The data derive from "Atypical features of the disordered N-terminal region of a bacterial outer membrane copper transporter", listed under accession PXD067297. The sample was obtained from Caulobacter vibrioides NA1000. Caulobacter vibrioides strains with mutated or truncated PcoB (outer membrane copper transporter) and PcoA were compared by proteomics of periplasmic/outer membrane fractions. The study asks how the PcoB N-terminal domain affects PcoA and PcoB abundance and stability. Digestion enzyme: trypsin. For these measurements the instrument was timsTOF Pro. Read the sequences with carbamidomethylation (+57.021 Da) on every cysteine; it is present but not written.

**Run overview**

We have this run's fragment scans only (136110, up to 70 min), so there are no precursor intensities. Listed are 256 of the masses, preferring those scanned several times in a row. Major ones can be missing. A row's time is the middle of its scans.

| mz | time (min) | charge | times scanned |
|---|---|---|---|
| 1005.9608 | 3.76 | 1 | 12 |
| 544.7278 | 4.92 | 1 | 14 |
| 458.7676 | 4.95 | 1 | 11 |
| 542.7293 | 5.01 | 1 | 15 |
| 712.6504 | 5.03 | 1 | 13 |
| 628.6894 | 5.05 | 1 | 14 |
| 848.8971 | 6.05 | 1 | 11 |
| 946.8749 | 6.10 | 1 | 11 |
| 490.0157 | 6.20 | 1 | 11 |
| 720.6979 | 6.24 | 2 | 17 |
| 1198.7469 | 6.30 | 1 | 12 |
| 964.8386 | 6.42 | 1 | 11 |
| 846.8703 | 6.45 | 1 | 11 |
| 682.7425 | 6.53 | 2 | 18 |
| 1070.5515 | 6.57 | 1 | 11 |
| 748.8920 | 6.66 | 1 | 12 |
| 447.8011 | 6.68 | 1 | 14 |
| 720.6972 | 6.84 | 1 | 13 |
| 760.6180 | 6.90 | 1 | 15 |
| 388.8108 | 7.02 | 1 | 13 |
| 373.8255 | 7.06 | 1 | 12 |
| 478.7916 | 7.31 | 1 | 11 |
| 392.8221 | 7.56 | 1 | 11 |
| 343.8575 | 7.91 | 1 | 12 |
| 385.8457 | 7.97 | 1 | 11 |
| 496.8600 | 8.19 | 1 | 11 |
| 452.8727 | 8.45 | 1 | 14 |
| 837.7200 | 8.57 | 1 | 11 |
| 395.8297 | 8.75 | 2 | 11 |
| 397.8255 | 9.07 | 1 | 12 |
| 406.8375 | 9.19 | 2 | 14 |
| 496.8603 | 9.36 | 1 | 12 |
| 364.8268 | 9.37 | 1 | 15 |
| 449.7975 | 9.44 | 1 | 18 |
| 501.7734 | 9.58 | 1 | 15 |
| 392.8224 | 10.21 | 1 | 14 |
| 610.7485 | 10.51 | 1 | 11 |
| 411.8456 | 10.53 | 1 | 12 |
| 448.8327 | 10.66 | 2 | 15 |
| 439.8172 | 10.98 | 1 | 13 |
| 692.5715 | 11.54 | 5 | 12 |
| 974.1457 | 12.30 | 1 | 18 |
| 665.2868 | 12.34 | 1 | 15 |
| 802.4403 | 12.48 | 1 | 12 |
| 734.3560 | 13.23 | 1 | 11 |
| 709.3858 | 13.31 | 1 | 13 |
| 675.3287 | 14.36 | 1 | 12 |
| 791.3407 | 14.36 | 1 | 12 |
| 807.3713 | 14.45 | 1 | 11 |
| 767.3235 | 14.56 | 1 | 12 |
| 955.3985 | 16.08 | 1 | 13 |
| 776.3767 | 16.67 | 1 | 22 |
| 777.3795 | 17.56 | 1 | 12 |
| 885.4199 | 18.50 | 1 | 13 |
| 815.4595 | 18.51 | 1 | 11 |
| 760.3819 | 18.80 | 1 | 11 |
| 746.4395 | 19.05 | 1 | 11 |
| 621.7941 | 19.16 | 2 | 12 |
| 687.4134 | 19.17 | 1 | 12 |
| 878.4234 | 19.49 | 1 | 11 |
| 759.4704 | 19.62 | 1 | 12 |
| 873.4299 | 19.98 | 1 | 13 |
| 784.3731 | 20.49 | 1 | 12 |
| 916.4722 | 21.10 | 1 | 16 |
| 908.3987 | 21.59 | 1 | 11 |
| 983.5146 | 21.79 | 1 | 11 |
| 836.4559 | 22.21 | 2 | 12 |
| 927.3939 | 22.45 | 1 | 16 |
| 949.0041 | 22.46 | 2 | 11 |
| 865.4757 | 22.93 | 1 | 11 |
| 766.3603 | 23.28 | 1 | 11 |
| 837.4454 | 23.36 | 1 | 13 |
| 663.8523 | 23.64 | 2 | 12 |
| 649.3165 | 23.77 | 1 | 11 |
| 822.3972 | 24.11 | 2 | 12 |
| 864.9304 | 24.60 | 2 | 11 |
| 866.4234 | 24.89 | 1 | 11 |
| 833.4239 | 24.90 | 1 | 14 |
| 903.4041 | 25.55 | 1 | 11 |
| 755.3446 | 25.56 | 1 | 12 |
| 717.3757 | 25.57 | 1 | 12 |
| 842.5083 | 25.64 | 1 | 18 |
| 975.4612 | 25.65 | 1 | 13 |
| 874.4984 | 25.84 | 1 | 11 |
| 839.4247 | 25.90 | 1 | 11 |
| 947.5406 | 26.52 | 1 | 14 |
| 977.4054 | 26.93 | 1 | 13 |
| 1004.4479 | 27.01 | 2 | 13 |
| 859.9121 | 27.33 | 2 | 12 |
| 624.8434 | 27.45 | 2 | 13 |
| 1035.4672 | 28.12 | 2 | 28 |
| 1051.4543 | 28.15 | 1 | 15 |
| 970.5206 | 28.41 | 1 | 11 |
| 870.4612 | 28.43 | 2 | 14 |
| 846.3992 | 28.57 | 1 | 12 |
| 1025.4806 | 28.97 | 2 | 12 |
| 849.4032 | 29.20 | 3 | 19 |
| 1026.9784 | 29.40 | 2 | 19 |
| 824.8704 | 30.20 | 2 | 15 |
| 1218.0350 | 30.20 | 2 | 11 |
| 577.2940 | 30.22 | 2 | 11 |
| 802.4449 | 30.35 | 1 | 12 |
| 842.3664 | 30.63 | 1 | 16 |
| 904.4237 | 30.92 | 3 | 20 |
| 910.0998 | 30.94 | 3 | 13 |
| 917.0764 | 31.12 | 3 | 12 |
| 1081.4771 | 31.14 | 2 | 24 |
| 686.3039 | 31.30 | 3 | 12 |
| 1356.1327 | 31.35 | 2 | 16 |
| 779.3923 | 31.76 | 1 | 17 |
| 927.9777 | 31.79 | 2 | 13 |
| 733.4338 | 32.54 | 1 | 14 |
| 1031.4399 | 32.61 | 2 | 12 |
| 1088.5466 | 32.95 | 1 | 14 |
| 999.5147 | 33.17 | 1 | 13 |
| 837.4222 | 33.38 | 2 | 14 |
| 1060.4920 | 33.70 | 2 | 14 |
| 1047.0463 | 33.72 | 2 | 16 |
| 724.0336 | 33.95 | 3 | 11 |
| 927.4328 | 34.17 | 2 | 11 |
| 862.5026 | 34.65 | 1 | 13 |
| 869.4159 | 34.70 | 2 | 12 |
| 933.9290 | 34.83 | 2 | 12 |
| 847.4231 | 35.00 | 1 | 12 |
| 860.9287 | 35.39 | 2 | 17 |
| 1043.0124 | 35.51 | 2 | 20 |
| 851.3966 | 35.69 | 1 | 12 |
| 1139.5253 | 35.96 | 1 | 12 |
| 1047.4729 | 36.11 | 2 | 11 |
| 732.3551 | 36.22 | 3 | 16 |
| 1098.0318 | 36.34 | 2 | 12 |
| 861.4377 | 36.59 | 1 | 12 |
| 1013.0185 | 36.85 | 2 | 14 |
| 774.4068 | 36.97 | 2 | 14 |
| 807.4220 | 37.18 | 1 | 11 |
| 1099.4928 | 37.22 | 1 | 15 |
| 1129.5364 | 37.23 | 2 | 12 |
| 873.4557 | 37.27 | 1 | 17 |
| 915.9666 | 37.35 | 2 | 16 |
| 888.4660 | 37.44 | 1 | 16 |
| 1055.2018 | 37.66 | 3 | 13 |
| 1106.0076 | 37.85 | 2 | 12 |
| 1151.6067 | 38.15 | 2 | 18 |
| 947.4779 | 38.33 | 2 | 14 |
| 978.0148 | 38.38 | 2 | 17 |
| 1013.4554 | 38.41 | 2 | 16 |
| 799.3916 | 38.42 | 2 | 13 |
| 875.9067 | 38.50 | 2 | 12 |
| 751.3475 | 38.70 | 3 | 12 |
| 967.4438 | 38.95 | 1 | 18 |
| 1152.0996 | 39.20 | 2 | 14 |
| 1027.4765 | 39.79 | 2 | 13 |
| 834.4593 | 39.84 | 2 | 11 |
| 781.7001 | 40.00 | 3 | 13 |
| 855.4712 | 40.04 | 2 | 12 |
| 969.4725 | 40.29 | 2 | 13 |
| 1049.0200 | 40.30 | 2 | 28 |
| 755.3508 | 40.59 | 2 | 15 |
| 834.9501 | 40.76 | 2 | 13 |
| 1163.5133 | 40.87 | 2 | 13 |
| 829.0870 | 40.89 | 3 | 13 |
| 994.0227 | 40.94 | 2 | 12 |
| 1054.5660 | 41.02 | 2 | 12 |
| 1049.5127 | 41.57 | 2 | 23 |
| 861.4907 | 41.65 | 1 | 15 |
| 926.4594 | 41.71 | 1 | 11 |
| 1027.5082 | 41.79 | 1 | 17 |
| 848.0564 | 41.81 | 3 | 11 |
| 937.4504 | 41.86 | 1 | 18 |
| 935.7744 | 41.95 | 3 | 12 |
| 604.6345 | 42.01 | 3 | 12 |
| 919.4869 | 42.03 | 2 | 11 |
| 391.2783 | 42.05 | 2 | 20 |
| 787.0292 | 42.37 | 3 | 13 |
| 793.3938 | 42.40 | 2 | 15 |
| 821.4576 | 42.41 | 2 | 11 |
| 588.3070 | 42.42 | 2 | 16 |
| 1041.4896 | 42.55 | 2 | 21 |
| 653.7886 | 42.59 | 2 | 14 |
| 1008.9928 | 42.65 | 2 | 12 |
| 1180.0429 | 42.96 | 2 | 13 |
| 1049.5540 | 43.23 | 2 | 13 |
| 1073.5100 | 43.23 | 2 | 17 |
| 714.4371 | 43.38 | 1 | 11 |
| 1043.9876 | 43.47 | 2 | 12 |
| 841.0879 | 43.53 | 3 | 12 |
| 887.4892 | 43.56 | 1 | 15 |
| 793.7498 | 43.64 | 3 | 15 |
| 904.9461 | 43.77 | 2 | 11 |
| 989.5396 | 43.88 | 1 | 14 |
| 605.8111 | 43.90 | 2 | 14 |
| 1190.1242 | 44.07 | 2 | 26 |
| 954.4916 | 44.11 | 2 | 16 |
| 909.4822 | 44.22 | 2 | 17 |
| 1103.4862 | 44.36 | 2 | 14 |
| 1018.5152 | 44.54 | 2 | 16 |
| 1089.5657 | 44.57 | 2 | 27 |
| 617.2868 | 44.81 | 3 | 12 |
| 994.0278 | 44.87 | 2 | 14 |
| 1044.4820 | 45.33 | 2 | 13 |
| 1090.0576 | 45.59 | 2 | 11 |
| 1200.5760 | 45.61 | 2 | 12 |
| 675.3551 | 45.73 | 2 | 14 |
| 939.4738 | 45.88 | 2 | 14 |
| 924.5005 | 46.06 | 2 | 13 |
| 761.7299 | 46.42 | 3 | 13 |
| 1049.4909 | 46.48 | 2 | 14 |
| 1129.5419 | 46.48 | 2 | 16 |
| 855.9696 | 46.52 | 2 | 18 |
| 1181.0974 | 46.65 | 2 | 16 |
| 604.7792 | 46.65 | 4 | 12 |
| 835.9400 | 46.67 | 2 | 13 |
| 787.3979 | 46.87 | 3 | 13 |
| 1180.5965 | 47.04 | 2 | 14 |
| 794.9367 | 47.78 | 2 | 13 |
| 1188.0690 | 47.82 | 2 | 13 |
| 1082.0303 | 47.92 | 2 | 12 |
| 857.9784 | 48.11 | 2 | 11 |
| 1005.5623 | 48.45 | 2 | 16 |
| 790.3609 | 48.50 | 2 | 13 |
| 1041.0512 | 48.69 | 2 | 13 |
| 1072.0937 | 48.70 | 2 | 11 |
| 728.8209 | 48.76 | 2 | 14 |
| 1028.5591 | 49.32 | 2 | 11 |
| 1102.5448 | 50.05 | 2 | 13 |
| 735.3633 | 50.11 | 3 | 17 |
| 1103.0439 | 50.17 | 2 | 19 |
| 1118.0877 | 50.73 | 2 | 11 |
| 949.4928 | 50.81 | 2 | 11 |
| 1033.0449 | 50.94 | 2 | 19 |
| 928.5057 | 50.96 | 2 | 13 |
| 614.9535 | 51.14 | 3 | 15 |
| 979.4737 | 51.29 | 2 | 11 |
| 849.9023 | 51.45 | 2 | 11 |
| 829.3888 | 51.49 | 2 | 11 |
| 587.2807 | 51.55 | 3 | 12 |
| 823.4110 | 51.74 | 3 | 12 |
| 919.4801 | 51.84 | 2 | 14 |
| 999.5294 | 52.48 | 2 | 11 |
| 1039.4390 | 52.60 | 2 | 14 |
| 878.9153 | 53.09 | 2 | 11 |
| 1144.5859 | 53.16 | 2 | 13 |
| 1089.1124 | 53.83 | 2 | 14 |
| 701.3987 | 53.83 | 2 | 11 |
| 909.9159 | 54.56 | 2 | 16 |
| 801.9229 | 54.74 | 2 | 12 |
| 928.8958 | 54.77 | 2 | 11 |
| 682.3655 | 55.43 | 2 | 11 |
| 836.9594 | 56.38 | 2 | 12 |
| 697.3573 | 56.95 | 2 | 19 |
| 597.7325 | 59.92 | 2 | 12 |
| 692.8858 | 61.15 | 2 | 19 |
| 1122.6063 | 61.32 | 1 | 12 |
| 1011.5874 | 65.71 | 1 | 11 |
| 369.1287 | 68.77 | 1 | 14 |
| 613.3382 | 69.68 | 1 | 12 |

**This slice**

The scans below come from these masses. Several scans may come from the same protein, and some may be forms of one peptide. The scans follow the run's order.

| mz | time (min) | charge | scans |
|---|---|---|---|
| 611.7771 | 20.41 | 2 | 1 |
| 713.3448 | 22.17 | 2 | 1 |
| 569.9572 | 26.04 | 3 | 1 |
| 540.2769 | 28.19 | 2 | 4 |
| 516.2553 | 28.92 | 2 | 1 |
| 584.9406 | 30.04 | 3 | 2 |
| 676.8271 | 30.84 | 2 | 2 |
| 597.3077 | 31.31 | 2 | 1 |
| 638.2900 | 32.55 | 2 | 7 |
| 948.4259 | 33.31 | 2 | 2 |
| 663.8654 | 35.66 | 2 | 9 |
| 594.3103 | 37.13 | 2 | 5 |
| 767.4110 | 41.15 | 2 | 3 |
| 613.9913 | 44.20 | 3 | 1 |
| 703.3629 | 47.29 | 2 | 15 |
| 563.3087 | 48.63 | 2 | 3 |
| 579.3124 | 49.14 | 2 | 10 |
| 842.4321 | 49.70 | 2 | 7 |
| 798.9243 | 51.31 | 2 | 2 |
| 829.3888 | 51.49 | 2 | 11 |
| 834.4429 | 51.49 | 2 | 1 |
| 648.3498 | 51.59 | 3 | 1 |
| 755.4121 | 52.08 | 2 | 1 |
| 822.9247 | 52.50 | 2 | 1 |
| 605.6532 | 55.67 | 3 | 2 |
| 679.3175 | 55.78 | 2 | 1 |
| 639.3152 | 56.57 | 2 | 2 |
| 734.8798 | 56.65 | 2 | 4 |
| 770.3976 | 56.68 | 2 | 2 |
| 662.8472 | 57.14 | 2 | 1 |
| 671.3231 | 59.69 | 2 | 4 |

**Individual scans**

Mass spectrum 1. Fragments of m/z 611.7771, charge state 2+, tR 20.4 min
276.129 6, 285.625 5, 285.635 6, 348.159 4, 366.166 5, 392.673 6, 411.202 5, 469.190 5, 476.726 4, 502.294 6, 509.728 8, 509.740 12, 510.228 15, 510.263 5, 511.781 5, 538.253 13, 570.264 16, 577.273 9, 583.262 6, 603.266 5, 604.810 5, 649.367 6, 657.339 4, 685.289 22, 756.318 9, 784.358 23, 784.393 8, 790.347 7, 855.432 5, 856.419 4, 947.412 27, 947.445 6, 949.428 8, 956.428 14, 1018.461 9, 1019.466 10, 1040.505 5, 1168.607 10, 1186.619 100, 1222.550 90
Sequence: GFAYVDHERE (very high)
Source protein: RiboL-PSP-HEPN domain-containing protein (CCNA_01785, A0A0H3C941)
Ion assignments: y4 570.26, y5 685.29, y6 784.36, y7 947.41, y8 1018.46, y8^2 509.73, y9^2 583.26, b3 276.13, b7 790.35, b9^2 538.25, parent-NH3^2 603.27, parent 1222.55, y8+i 1019.47

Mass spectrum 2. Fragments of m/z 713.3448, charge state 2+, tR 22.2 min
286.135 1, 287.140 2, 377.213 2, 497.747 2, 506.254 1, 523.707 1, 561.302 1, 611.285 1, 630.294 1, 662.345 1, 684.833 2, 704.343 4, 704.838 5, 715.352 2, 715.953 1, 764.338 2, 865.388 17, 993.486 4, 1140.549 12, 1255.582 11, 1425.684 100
Sequence: GIDFKTEEETTR (very high)
Source protein: Elongation factor G (fusA, B8H414)
Ion assignments: y3 377.21, y4 506.25, y6 764.34, y7 865.39, y8 993.49, y9 1140.55, y10 1255.58, y11^2 684.83, b3 286.14, b5 561.30, b6 662.35, parent-H2O^2 704.34, parent-NH3^2 704.84, parent 1425.68

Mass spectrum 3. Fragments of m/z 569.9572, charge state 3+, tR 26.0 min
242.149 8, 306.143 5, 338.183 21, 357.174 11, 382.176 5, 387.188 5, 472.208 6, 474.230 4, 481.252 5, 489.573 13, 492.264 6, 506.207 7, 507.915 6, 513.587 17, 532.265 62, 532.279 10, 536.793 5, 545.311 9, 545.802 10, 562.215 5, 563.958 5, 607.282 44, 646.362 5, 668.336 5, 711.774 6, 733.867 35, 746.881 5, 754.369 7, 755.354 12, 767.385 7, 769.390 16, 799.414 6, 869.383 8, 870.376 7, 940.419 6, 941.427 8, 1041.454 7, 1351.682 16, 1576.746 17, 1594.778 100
Sequence: IGADFDKSVESIRDR (very high)
Source protein: Elongation factor G (fusA, B8H414)
Ion assignments: y5 646.36, y8^2 481.25, y9^2 545.31, y11 1351.68, y12^2 733.87, y13^2 769.39, y14 1594.78, y14^3 532.27, b3 242.15, b4 357.17, b14^2 767.39, y9-NH3^2 536.79, y14-H2O 1576.75, parent-H2O^3 563.96
Likely co-fragmented peptide: VTADFPGDYR, charge 2, m/z 570.77; its peaks: y2 338.18, b4 387.19, y5 607.28, y7 869.38, y8 940.42, y9 1041.45

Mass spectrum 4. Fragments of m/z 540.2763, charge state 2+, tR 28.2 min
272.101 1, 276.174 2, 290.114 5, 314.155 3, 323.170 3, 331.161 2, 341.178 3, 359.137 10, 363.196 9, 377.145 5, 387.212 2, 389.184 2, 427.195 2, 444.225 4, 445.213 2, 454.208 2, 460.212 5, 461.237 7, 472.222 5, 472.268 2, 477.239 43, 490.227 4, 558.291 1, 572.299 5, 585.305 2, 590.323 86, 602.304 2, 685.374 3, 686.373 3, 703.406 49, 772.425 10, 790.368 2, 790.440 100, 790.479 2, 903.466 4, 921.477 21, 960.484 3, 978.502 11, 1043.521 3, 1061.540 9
Sequence: TGMSLLNSTR (very high)
Source protein: Elongation factor G (fusA, B8H414)
Ion assignments: y3 363.20, y4 477.24, y5 590.32, y6 703.41, y7 790.44, y8 921.48, y8^2 461.24, y9 978.50, b3 290.11, b4 377.15, b5 490.23, y4-NH3 460.21, y6-NH3 686.37, y7-H2O 772.43, y7-NH3^2 387.21, y8-H2O 903.47, y9-H2O 960.48, b3-H2O 272.10, b4-H2O 359.14, b5-H2O 472.22, b6-H2O 585.31, GMSL internal 389.18

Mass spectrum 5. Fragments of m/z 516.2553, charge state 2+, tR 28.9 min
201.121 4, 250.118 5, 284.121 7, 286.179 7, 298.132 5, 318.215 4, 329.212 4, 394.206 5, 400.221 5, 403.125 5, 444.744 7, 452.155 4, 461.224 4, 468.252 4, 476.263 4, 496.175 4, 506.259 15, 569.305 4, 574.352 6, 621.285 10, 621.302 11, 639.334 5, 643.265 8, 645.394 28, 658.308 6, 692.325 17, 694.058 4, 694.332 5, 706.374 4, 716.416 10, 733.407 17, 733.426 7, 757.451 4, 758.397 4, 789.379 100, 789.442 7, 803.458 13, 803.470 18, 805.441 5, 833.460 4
Sequence: EIPADLMDK (very high)
Source protein: Elongation factor G (fusA, B8H414)
Ion assignments: y4 506.26, y5 621.29, y6 692.33, y7 789.38, b6 639.33, PAD internal 284.12

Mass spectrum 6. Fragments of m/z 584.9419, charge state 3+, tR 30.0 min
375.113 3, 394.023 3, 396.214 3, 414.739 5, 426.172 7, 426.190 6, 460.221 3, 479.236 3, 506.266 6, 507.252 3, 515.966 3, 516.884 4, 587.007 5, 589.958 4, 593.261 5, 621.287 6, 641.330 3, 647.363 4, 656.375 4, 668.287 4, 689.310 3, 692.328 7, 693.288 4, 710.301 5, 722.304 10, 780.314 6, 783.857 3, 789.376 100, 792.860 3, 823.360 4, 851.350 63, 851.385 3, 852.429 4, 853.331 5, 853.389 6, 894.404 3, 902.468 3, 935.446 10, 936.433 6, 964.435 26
Relative to scan 5, the neutral mass is about 721.31 Da heavier. Shared peaks include that scan's y4, y5, y6 and y7.
Sequence: ASYRDEEIPADLMDK (very high)
Source protein: Elongation factor G (fusA, B8H414)
Ion assignments: y4 506.27, y5 621.29, y6 692.33, y7 789.38, y8 902.47, b5 593.26, b6 722.30, b7 851.35, b8 964.44, y9-H2O^2 507.25, a7 823.36, a8 936.43

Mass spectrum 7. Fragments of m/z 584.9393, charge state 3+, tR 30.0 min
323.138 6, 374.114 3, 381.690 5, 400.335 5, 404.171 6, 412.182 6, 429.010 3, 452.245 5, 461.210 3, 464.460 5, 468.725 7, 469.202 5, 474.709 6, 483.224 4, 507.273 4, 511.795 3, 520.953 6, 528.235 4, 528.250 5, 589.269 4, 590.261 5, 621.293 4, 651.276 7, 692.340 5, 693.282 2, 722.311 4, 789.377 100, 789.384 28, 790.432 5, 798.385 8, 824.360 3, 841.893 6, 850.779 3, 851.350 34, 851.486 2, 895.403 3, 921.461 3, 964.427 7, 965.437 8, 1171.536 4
The same precursor as scan 6 and at about the same time. The peaks in common include scan 6's b6, b7, b8, y5, y6 and y7.
Sequence: ASYRDEEIPADLMDK (high)
Source protein: Elongation factor G (fusA, B8H414)
Ion assignments: y5 621.29, y6 692.34, y7 789.38, b6 722.31, b7 851.35, b8 964.43, y13-NH3^2 789.38, b4-NH3 461.21, PADLM internal 528.25, b8+i 965.44

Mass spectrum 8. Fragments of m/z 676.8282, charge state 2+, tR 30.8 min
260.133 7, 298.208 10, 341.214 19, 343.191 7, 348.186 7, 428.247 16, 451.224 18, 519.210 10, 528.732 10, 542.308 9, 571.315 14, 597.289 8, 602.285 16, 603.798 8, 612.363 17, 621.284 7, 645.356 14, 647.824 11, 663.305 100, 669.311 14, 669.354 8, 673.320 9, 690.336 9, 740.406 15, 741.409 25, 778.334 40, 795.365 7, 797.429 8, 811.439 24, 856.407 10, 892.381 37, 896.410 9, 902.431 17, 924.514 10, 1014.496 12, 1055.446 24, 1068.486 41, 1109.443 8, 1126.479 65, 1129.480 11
Sequence: LLAYNDPDFER (very high)
Source protein: RiboL-PSP-HEPN domain-containing protein (CCNA_01785, A0A0H3C941)
Ion assignments: y3 451.22, y5 663.31, y6 778.33, y7 892.38, y8 1055.45, y9 1126.48, b3 298.21, b6 690.34, b8 902.43, y8-H2O^2 519.21, y9-NH3 1109.44, b6-NH3 673.32

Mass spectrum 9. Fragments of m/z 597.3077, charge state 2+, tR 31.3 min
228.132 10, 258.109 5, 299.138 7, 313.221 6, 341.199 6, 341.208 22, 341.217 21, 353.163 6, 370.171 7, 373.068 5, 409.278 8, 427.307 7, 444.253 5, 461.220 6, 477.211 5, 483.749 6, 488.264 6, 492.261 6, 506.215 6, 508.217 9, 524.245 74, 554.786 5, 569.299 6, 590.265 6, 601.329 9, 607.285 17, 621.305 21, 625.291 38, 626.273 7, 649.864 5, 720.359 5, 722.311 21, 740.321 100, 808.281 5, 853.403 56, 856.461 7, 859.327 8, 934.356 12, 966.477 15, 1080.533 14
Sequence: LNIIDTPGHVD (very high)
Source protein: Elongation factor G (fusA, B8H414)
Ion assignments: y3 370.17, y5 524.25, y6 625.29, y7 740.32, y8 853.40, y9 966.48, y9^2 483.75, y10 1080.53, b2 228.13, b3 341.22, y6-H2O 607.29, y7-H2O 722.31, a3 313.22

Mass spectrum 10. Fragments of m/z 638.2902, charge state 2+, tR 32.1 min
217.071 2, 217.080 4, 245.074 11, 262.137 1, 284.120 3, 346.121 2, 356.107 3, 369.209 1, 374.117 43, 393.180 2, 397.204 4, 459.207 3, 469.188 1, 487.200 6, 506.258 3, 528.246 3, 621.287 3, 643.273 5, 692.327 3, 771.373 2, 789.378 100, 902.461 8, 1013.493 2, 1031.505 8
Relative to scan 5, this peptide measures about 244.07 Da heavier. The peaks in common include that scan's y4, y5, y6 and y7.
Sequence: DEEIPADLMDK (very high)
Source protein: Elongation factor G (fusA, B8H414)
Ion assignments: y2 262.14, y3 393.18, y4 506.26, y5 621.29, y6 692.33, y7 789.38, y8 902.46, y9 1031.51, b2 245.07, b3 374.12, b4 487.20, y7-H2O 771.37, y9-H2O 1013.49, b3-H2O 356.11, b4-H2O 469.19, a2 217.08, a3 346.12, a4 459.21, PAD internal 284.12, IPAD internal 397.20, PADLM internal 528.25, PADLMD internal 643.27

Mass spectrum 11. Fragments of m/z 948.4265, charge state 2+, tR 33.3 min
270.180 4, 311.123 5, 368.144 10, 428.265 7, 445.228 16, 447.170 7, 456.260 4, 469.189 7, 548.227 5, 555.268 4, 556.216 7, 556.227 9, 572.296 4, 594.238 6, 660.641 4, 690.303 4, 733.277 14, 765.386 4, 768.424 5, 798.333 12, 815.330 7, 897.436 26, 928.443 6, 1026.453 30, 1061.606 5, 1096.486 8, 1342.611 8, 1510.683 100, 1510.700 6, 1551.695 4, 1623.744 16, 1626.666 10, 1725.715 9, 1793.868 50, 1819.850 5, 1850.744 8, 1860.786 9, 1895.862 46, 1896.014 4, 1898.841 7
Sequence: AVVWDNDGLGASYRDEE (moderate)
Source protein: Elongation factor G (fusA, B8H414), if the peptide is right
Ion assignments: y4 548.23, y6 798.33, y10 1096.49, y14 1626.67, y15 1725.72, b3 270.18, b4 456.26, a4 428.27

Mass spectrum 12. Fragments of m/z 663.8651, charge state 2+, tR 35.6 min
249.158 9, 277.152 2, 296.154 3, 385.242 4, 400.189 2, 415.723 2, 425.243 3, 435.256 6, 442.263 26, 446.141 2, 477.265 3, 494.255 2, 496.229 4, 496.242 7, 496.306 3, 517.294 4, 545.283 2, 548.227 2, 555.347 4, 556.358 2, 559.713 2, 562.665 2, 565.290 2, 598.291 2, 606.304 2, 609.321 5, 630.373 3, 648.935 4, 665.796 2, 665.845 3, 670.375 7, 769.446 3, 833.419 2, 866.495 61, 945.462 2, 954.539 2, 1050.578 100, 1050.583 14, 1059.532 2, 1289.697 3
Sequence: YLPSPVDIPPTK (very high)
Source protein: Elongation factor G (fusA, B8H414)
Ion assignments: y4 442.26, y5 555.35, y6 670.38, y7 769.45, y8 866.50, y9^2 477.27, y10 1050.58, b2 277.15, y4-NH3 425.24, a2 249.16, PSPVDI internal 609.32

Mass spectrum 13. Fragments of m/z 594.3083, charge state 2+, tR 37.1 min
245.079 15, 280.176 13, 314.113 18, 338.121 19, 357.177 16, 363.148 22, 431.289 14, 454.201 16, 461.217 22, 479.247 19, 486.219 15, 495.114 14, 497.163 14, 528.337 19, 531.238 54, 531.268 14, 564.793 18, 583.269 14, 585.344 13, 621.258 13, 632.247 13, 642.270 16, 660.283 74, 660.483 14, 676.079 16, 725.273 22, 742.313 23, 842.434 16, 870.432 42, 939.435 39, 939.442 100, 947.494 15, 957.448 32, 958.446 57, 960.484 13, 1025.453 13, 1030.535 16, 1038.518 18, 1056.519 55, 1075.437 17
Sequence: KASDEEPLSVL (very high)
Source protein: Elongation factor G (fusA, B8H414)
Ion assignments: y4 431.29, y5 528.34, b5 531.24, b6 660.28, b8 870.43, b9 957.45, b10 1056.52, b6-H2O 642.27, b9-H2O 939.44, b10-H2O 1038.52

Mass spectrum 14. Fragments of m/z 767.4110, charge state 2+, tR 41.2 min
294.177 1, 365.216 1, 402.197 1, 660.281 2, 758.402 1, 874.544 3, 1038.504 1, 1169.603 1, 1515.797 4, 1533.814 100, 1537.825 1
Sequence: KASDEEPLSVLAFK (high)
Source protein: Elongation factor G (fusA, B8H414)
Ion assignments: y2 294.18, y3 365.22, y8 874.54, b4 402.20, b6 660.28, b11 1169.60, b10-H2O 1038.50, parent-H2O^2 758.40, parent 1533.81

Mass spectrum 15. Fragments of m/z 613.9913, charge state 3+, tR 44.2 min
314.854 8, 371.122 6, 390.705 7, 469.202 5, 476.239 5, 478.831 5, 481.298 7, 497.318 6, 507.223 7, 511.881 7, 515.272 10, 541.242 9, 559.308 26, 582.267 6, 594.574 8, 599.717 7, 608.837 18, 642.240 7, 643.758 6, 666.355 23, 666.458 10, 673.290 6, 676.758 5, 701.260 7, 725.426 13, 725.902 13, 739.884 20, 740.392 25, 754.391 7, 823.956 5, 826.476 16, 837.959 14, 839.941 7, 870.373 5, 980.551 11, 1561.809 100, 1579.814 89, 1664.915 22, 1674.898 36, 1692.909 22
Sequence: RLNIIDTPGHVDFTIE (very high)
Source protein: Elongation factor G (fusA, B8H414)
Ion assignments: b4 497.32, b6 725.43, b7 826.48, b9 980.55, b10^2 559.31, b11^2 608.84, b12^2 666.36, b13^2 739.88, b14 1579.81, b15 1692.91, b14-H2O 1561.81, b15-H2O 1674.90, b15-H2O^2 837.96, a15 1664.92, b13^2+i 740.39

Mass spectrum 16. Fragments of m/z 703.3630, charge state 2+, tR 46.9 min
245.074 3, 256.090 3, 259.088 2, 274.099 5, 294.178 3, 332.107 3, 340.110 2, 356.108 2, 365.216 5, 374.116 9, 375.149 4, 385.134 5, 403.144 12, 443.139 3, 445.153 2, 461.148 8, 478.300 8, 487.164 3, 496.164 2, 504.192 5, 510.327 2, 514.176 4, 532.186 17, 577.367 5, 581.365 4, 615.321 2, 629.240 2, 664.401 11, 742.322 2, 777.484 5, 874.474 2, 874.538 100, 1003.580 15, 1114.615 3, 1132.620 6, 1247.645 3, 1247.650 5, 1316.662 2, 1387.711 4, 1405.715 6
Relative to scan 14, this peptide measures about 128.10 Da lighter. The peaks in common include scan 14's y2, y3 and y8. Shifted by that mass: scan 14's b4 to 274.10 (b3 here), b6 to 532.19 (b5 here).
Sequence: ASDEEPLSVLAFK (very high)
Source protein: Elongation factor G (fusA, B8H414)
Ion assignments: y2 294.18, y3 365.22, y4 478.30, y5 577.37, y6 664.40, y7 777.48, y8 874.54, y9 1003.58, y10 1132.62, y11 1247.65, b3 274.10, b4 403.14, b5 532.19, b6 629.24, b7 742.32, y10-H2O 1114.62, y11-H2O^2 615.32, y12-H2O 1316.66, b3-H2O 256.09, b4-H2O 385.13, b5-H2O 514.18, a4 375.15, a5 504.19, parent 1405.72, DE internal 245.07, SDE internal 332.11, DEE-H2O internal 356.11, DEE internal 374.12, SDEE internal 461.15, PLSVL internal 510.33, PLSVLA internal 581.37

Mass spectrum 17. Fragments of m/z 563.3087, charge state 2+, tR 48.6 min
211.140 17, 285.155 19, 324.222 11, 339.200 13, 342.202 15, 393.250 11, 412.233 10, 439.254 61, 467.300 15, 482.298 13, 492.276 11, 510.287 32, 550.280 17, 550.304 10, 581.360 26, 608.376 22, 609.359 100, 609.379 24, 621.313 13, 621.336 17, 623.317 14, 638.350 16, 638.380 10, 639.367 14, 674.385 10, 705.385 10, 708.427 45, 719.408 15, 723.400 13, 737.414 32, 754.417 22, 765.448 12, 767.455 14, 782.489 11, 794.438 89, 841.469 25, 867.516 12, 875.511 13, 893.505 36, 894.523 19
Sequence: GVQPLLDAVVD (very high)
Source protein: Elongation factor G (fusA, B8H414)
Ion assignments: y8 841.47, b3 285.16, b6 608.38, b7 723.40, b8 794.44, b9 893.51, b7-H2O 705.39, QPL internal 339.20, LLD internal 342.20, PLLD internal 439.25, PLLDA internal 510.29, PLLDAV internal 609.36

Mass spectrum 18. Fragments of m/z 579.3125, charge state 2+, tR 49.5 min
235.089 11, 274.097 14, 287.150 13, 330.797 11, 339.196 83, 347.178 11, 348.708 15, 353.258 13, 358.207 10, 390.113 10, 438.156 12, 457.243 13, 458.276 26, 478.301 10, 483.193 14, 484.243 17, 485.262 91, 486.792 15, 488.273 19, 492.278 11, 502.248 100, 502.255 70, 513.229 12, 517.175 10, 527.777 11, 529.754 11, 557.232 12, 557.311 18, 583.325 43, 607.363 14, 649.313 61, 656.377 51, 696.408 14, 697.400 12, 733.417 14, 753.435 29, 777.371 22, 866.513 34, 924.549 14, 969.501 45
Sequence: AVPIQFPIGSE (very high)
Source protein: Elongation factor G (fusA, B8H414)
Ion assignments: y2 235.09, y5 502.25, y6 649.31, y7 777.37, b6 656.38, b7 753.44, b8 866.51, y5-H2O 484.24, y9-H2O 969.50, b5-NH3 492.28, PIQFP internal 583.33, PIQFPI internal 696.41

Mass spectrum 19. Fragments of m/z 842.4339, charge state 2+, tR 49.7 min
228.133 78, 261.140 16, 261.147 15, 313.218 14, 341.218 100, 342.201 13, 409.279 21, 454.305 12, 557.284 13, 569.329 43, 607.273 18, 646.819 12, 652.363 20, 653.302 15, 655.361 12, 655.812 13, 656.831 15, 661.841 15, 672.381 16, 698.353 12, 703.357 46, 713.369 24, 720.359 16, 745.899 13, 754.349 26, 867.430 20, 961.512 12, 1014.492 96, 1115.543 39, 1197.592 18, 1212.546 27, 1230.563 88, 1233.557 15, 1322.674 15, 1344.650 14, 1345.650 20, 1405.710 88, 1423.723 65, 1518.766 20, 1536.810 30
Compared with scan 15, the neutral mass is about 156.10 Da lighter. Moved by the same mass, divided by the ion's charge: scan 15's b4 to 341.22 (b3 here), b6 to 569.33 (b5 here), b13^2 to 661.84 (b12^2 here), b14 to 1423.72 (b13 here), b15 to 1536.81 (b14 here).
Sequence: LNIIDTPGHVDFTIE (very high)
Source protein: Elongation factor G (fusA, B8H414)
Ion assignments: y2 261.15, y9 1014.49, y10 1115.54, y11 1230.56, b2 228.13, b3 341.22, b4 454.31, b5 569.33, b9 961.51, b12 1322.67, b12^2 661.84, b13 1423.72, b14 1536.81, y11-H2O 1212.55, b6-H2O 652.36, b13-H2O 1405.71, b13-H2O^2 703.36, a3 313.22, IID internal 342.20, PGHVDF internal 653.30

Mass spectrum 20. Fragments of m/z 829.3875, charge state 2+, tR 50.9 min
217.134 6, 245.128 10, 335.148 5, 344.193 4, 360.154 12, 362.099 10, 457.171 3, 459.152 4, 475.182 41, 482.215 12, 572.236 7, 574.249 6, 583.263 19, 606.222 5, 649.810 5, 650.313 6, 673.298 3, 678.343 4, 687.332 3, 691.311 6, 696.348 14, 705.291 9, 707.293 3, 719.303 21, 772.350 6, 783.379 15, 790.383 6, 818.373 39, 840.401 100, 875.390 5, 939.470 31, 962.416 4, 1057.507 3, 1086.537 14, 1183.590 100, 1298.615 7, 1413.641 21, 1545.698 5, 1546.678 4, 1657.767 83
Sequence: IMDDPFVGSLTFCR (very high)
Source protein: Elongation factor G (fusA, B8H414)
Ion assignments: y2 335.15, y3 482.22, y4 583.26, y5 696.35, y6 783.38, y7 840.40, y8 939.47, y9 1086.54, y10 1183.59, y11 1298.62, y11^2 649.81, y12 1413.64, b2 245.13, b3 360.15, b4 475.18, b5 572.24, b6 719.30, b7 818.37, b8 875.39, b9 962.42, y5-H2O 678.34, b4-H2O 457.17, b10-H2O 1057.51, a2 217.13, a6 691.31, parent 1657.77, PFV internal 344.19, MDD internal 362.10, MDDP internal 459.15, y11^2+i 650.31

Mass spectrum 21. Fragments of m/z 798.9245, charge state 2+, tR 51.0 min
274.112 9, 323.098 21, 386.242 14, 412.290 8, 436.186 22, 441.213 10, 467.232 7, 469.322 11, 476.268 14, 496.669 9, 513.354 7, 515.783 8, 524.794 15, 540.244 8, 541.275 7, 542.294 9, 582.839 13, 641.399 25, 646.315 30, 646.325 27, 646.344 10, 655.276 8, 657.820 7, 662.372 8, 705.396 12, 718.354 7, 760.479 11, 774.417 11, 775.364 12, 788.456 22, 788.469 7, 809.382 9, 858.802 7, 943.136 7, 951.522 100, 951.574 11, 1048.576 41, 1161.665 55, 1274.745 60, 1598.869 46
Sequence: KAVLTGAFYPILCGS (very high)
Source protein: Elongation factor G (fusA, B8H414)
Ion assignments: y3 323.10, y4 436.19, y6 646.33, y7 809.38, b4 412.29, b7 641.40, b8 788.47, b9 951.52, b9^2 476.27, b10 1048.58, b10^2 524.79, b11 1161.67, b12 1274.75, b10-H2O^2 515.78

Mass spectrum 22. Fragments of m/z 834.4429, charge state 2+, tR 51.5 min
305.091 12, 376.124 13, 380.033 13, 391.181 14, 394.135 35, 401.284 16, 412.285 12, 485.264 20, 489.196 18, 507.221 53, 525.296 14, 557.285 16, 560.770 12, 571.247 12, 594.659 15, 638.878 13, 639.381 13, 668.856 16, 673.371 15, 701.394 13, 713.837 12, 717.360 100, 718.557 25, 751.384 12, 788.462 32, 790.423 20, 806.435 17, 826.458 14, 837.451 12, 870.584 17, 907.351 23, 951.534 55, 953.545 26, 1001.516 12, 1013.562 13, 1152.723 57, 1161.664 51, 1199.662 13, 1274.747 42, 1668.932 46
Against scan 21, this peptide measures about 71.04 Da heavier. Shared peaks include that scan's b4, b8, b9, b11 and b12. Moved by the same mass: scan 21's y3 to 394.14 (y4 here), y4 to 507.22 (y5 here), y6 to 717.36 (y7 here).
Sequence: KAVLTGAFYPILCGSA (high)
Source protein: Elongation factor G (fusA, B8H414)
Ion assignments: y4 394.14, y5 507.22, y7 717.36, b4 412.29, b8 788.46, b9 951.53, b11 1161.66, b12 1274.75, y4-H2O 376.12, CGS internal 305.09

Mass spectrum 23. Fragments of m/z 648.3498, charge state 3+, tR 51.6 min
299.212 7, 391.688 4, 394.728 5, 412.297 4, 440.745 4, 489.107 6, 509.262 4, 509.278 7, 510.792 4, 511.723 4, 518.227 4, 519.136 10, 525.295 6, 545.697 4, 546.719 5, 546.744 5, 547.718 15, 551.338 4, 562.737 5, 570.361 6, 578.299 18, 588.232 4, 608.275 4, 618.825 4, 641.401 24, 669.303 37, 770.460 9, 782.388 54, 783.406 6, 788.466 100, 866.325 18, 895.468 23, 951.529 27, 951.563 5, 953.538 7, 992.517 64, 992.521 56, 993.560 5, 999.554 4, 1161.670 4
Against scan 22, this peptide measures about 275.16 Da heavier. The peaks in common include that scan's b8, b9 and b11. Moved by the same mass: scan 22's y4 to 669.30 (y6 here), y5 to 782.39 (y7 here), y7 to 992.52 (y9 here).
Sequence: KAVLTGAFYPILCGSAFK (very high)
Source protein: Elongation factor G (fusA, B8H414)
Ion assignments: y5 509.28, y6 669.30, y7 782.39, y8 895.47, y9 992.52, y10^2 578.30, b3 299.21, b4 412.30, b6 570.36, b7 641.40, b8 788.47, b9 951.53, b11 1161.67, b8-H2O 770.46

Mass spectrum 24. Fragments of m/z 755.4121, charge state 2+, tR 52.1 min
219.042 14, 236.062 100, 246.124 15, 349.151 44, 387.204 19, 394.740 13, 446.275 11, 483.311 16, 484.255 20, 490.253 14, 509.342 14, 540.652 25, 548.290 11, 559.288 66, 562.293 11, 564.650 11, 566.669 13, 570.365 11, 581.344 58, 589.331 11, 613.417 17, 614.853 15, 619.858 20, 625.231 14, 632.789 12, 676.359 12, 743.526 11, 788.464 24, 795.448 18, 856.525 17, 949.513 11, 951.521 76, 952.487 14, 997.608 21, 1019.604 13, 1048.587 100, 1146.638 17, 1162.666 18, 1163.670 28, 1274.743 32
Relative to scan 21, this peptide measures about 87.02 Da lighter. The peaks in common include that scan's b8, b9, b10 and b12. Moved by the same mass: that scan's y4 to 349.15 (y3 here), y6 to 559.29 (y5 here).
Sequence: KAVLTGAFYPILCG (moderate)
Source protein: Elongation factor G (fusA, B8H414), if the peptide is right
Ion assignments: y3 349.15, y5 559.29, b6 570.37, b8 788.46, b8^2 394.74, b9 951.52, b10 1048.59, b11^2 581.34, b12 1274.74, ILC internal 387.20, PILC internal 484.26

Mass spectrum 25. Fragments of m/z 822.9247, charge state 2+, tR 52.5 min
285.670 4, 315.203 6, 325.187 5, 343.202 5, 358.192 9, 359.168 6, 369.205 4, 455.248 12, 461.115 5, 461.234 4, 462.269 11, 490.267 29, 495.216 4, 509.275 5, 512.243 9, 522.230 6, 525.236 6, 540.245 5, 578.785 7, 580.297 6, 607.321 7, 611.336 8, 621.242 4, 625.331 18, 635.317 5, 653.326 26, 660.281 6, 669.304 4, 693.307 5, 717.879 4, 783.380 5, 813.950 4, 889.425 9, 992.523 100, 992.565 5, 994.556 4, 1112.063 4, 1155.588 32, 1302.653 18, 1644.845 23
Compared with scan 23, this peptide measures about 298.19 Da lighter. Recurring here: scan 23's y5, y6 and y9. Shifted by that mass: scan 23's b7 to 343.20 (b4 here), b8 to 490.27 (b5 here), b9 to 653.33 (b6 here).
Sequence: LTGAFYPILCGSAFK (high)
Source protein: Elongation factor G (fusA, B8H414)
Ion assignments: y5 509.28, y6 669.30, y9 992.52, y10 1155.59, y11 1302.65, b4 343.20, b5 490.27, b6 653.33, b4-H2O 325.19, b6-H2O 635.32, a4 315.20, a5 462.27, a6 625.33, parent 1644.85

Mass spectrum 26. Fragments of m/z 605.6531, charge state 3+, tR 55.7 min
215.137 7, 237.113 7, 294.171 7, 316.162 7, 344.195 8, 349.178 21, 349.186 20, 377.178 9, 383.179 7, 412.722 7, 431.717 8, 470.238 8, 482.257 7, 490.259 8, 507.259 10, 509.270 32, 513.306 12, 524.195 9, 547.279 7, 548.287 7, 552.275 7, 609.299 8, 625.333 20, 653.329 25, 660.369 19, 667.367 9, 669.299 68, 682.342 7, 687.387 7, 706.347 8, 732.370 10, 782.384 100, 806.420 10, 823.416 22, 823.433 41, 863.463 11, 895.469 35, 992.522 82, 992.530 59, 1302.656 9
Against scan 23, this peptide measures about 128.09 Da lighter. The peaks in common include that scan's y5, y6, y7, y8 and y9. Moved by the same mass: scan 23's b7 to 513.31 (b6 here), b8 to 660.37 (b7 here), b9 to 823.43 (b8 here).
Sequence: AVLTGAFYPILCGSAFK (high)
Source protein: Elongation factor G (fusA, B8H414)
Ion assignments: y5 509.27, y6 669.30, y7 782.38, y8 895.47, y9 992.52, y11 1302.66, b6 513.31, b7 660.37, b8 823.43, y7-NH3^2 383.18, LT internal 215.14, TGAF internal 377.18

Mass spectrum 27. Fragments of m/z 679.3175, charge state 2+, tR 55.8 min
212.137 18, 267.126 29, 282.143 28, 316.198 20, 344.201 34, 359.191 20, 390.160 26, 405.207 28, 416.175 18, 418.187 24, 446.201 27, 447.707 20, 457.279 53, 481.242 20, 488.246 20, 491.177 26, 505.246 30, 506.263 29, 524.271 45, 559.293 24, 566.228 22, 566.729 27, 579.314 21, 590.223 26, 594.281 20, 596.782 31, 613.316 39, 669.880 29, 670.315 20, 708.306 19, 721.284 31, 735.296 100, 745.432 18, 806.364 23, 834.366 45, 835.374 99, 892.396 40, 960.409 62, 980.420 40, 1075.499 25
Sequence: IM(+15.99)DDPFVGSLTF (moderate)
Source protein: Elongation factor G (fusA, B8H414), if the peptide is right
Ion assignments: y5 524.27, b4 491.18, b6 735.30, b7 834.37, y5-H2O 506.26, b9-H2O 960.41, parent-H2O^2 670.32, GSLT internal 359.19

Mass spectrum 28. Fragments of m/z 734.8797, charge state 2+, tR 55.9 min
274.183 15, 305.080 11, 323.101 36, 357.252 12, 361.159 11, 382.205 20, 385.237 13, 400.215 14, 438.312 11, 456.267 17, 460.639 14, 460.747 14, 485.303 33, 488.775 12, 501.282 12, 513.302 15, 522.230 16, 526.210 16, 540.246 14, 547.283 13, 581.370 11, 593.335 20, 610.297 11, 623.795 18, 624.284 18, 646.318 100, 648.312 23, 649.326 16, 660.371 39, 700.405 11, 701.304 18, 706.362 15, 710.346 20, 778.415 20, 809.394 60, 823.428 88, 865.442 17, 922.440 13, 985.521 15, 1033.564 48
Compared with scan 21, the neutral mass is about 128.09 Da lighter. Shared peaks include that scan's y3, y6 and y7. Shifted by that mass: that scan's b7 to 513.30 (b6 here), b8 to 660.37 (b7 here), b9 to 823.43 (b8 here), b11 to 1033.56 (b10 here).
Sequence: AVLTGAFYPILCGS (high)
Source protein: Elongation factor G (fusA, B8H414)
Ion assignments: y3 323.10, y6 646.32, y7 809.39, b4 385.24, b6 513.30, b7 660.37, b8 823.43, b10 1033.56, a6 485.30

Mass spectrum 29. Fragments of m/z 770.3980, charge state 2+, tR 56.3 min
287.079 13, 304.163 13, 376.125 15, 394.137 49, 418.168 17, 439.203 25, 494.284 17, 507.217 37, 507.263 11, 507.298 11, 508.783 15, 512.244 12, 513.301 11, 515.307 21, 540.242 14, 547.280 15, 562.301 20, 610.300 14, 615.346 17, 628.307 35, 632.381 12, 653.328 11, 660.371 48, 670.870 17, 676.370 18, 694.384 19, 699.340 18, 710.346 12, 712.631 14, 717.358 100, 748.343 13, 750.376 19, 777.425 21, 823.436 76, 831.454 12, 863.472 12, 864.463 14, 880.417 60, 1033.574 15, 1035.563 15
Relative to scan 28, the neutral mass is about 71.04 Da heavier. Recurring here: scan 28's b6, b7, b8 and b10. Moved by the same mass: scan 28's y3 to 394.14 (y4 here), y6 to 717.36 (y7 here), y7 to 880.42 (y8 here).
Sequence: AVLTGAFYPILCGSA (high)
Source protein: Elongation factor G (fusA, B8H414)
Ion assignments: y4 394.14, y5 507.22, y7 717.36, y8 880.42, b6 513.30, b7 660.37, b8 823.44, b10 1033.57, y4-H2O 376.13, y7-H2O 699.34, PILCGS internal 628.31

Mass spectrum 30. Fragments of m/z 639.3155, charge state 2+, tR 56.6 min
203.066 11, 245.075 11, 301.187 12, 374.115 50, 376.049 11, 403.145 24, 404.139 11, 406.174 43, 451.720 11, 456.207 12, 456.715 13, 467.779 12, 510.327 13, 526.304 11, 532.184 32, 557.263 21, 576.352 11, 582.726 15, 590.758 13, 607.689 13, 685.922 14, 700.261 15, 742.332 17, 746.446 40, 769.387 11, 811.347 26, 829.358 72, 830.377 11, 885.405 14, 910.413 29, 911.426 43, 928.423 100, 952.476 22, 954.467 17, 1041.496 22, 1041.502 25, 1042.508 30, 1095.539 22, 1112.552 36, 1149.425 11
Relative to scan 16, this peptide measures about 128.10 Da lighter. The peaks in common include that scan's b4, b5 and b7. Moved by the same mass: scan 16's y8 to 746.45 (y7 here).
Sequence: ASDEEPLSVLAF (very high)
Source protein: Elongation factor G (fusA, B8H414)
Ion assignments: y7 746.45, b4 403.15, b5 532.18, b7 742.33, b8 829.36, b9 928.42, b10 1041.50, b11 1112.55, b8-H2O 811.35, b9-H2O 910.41, SD internal 203.07, DE internal 245.08, PLSVL internal 510.33, b10+i 1042.51

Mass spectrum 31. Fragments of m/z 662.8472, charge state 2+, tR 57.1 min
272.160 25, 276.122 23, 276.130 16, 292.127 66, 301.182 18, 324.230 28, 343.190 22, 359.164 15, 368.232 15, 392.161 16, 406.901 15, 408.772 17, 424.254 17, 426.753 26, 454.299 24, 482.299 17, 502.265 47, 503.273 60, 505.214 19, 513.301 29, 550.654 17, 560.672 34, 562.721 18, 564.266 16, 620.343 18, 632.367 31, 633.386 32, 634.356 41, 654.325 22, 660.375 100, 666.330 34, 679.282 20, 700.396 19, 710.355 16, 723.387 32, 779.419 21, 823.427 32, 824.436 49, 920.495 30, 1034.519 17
Against scan 28, the neutral mass is about 144.06 Da lighter. The peaks in common include scan 28's b6, b7 and b8. Moved by the same mass: scan 28's y6 to 502.27 (y4 here).
Sequence: AVLTGAFYPILC (moderate)
Source protein: Elongation factor G (fusA, B8H414), if the peptide is right
Ion assignments: y2 292.13, y4 502.27, b6 513.30, b7 660.38, b8 823.43, b9 920.50, b5-H2O 424.25, parent-NH3^2 654.33, LTG internal 272.16

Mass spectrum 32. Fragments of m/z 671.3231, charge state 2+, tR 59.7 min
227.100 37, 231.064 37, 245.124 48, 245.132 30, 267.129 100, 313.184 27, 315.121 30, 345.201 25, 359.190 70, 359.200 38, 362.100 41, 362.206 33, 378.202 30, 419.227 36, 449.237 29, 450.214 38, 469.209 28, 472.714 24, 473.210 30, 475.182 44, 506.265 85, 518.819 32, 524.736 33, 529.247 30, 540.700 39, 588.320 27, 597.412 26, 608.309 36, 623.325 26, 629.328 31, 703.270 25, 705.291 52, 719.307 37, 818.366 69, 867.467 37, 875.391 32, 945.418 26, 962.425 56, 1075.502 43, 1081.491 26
Against scan 20, this peptide measures about 316.13 Da lighter. Recurring here: that scan's b2, b4, b6, b7, b8 and b9. Moved by the same mass: that scan's y4 to 267.13 (y2 here), y10 to 867.47 (y8 here).
Sequence: IMDDPFVGSLTF (very high)
Source protein: Elongation factor G (fusA, B8H414)
Ion assignments: y2 267.13, y6 623.33, y8 867.47, b2 245.13, b4 475.18, b6 719.31, b7 818.37, b8 875.39, b9 962.43, b10 1075.50, y3-H2O 362.21, y4-H2O 449.24, y5-H2O 506.27, GSLT internal 359.19, MDD internal 362.10

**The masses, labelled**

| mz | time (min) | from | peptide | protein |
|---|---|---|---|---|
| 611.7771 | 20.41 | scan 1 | GFAYVDHERE | RiboL-PSP-HEPN domain-containing protein (A0A0H3C941) |
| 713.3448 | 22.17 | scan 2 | GIDFKTEEETTR | fusA |
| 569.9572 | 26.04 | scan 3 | IGADFDKSVESIRDR | fusA |
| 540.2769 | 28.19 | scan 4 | TGMSLLNSTR | fusA |
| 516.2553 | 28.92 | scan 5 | EIPADLMDK | fusA |
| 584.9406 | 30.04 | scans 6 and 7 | ASYRDEEIPADLMDK | fusA |
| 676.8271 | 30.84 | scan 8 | LLAYNDPDFER | RiboL-PSP-HEPN domain-containing protein (A0A0H3C941) |
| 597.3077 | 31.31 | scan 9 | LNIIDTPGHVD | fusA |
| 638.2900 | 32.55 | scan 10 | DEEIPADLMDK | fusA |
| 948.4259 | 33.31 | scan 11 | AVVWDNDGLGASYRDEE (uncertain) | fusA, if the peptide is right |
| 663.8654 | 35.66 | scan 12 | YLPSPVDIPPTK | fusA |
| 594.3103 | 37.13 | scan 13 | KASDEEPLSVL | fusA |
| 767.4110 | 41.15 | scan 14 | KASDEEPLSVLAFK | fusA |
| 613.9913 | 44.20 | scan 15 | RLNIIDTPGHVDFTIE | fusA |
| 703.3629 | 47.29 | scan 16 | ASDEEPLSVLAFK | fusA |
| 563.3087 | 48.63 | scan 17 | GVQPLLDAVVD | fusA |
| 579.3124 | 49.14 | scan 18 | AVPIQFPIGSE | fusA |
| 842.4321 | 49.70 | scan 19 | LNIIDTPGHVDFTIE | fusA |
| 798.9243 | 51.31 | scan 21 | KAVLTGAFYPILCGS | fusA |
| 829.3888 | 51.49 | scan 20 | IMDDPFVGSLTFCR | fusA |
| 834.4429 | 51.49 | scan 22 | KAVLTGAFYPILCGSA | fusA |
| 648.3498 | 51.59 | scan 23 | KAVLTGAFYPILCGSAFK | fusA |
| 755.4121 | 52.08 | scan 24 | KAVLTGAFYPILCG (uncertain) | fusA, if the peptide is right |
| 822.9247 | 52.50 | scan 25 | LTGAFYPILCGSAFK | fusA |
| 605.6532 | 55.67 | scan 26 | AVLTGAFYPILCGSAFK | fusA |
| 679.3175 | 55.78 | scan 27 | IM(+15.99)DDPFVGSLTF (uncertain) | fusA, if the peptide is right |
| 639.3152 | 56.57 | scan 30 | ASDEEPLSVLAF | fusA |
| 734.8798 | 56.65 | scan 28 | AVLTGAFYPILCGS | fusA |
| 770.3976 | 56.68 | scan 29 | AVLTGAFYPILCGSA | fusA |
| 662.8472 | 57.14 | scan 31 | AVLTGAFYPILC (uncertain) | fusA, if the peptide is right |
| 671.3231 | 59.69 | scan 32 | IMDDPFVGSLTF | fusA |

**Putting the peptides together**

- Scans 1 and 8: 2 peptides of RiboL-PSP-HEPN domain-containing protein (CCNA_01785, A0A0H3C941). These scans cover residues 9-18 and 131-141 of its 203 residues.
- Scans 2, 3, 4, 5, 6, 7, 9, 10, 12, 13, 14, 15, 16, 17, 18, 19, 20, 21, 22, 23, 25, 26, 28, 29, 30 and 32: 25 peptides of Elongation factor G (fusA, B8H414). These scans cover residues 76-91, 140-154, 159-169, 193-207, 247-264, 267-329 and 337-346 of its 692 residues. Scans 11, 24, 27 and 31 may belong here too.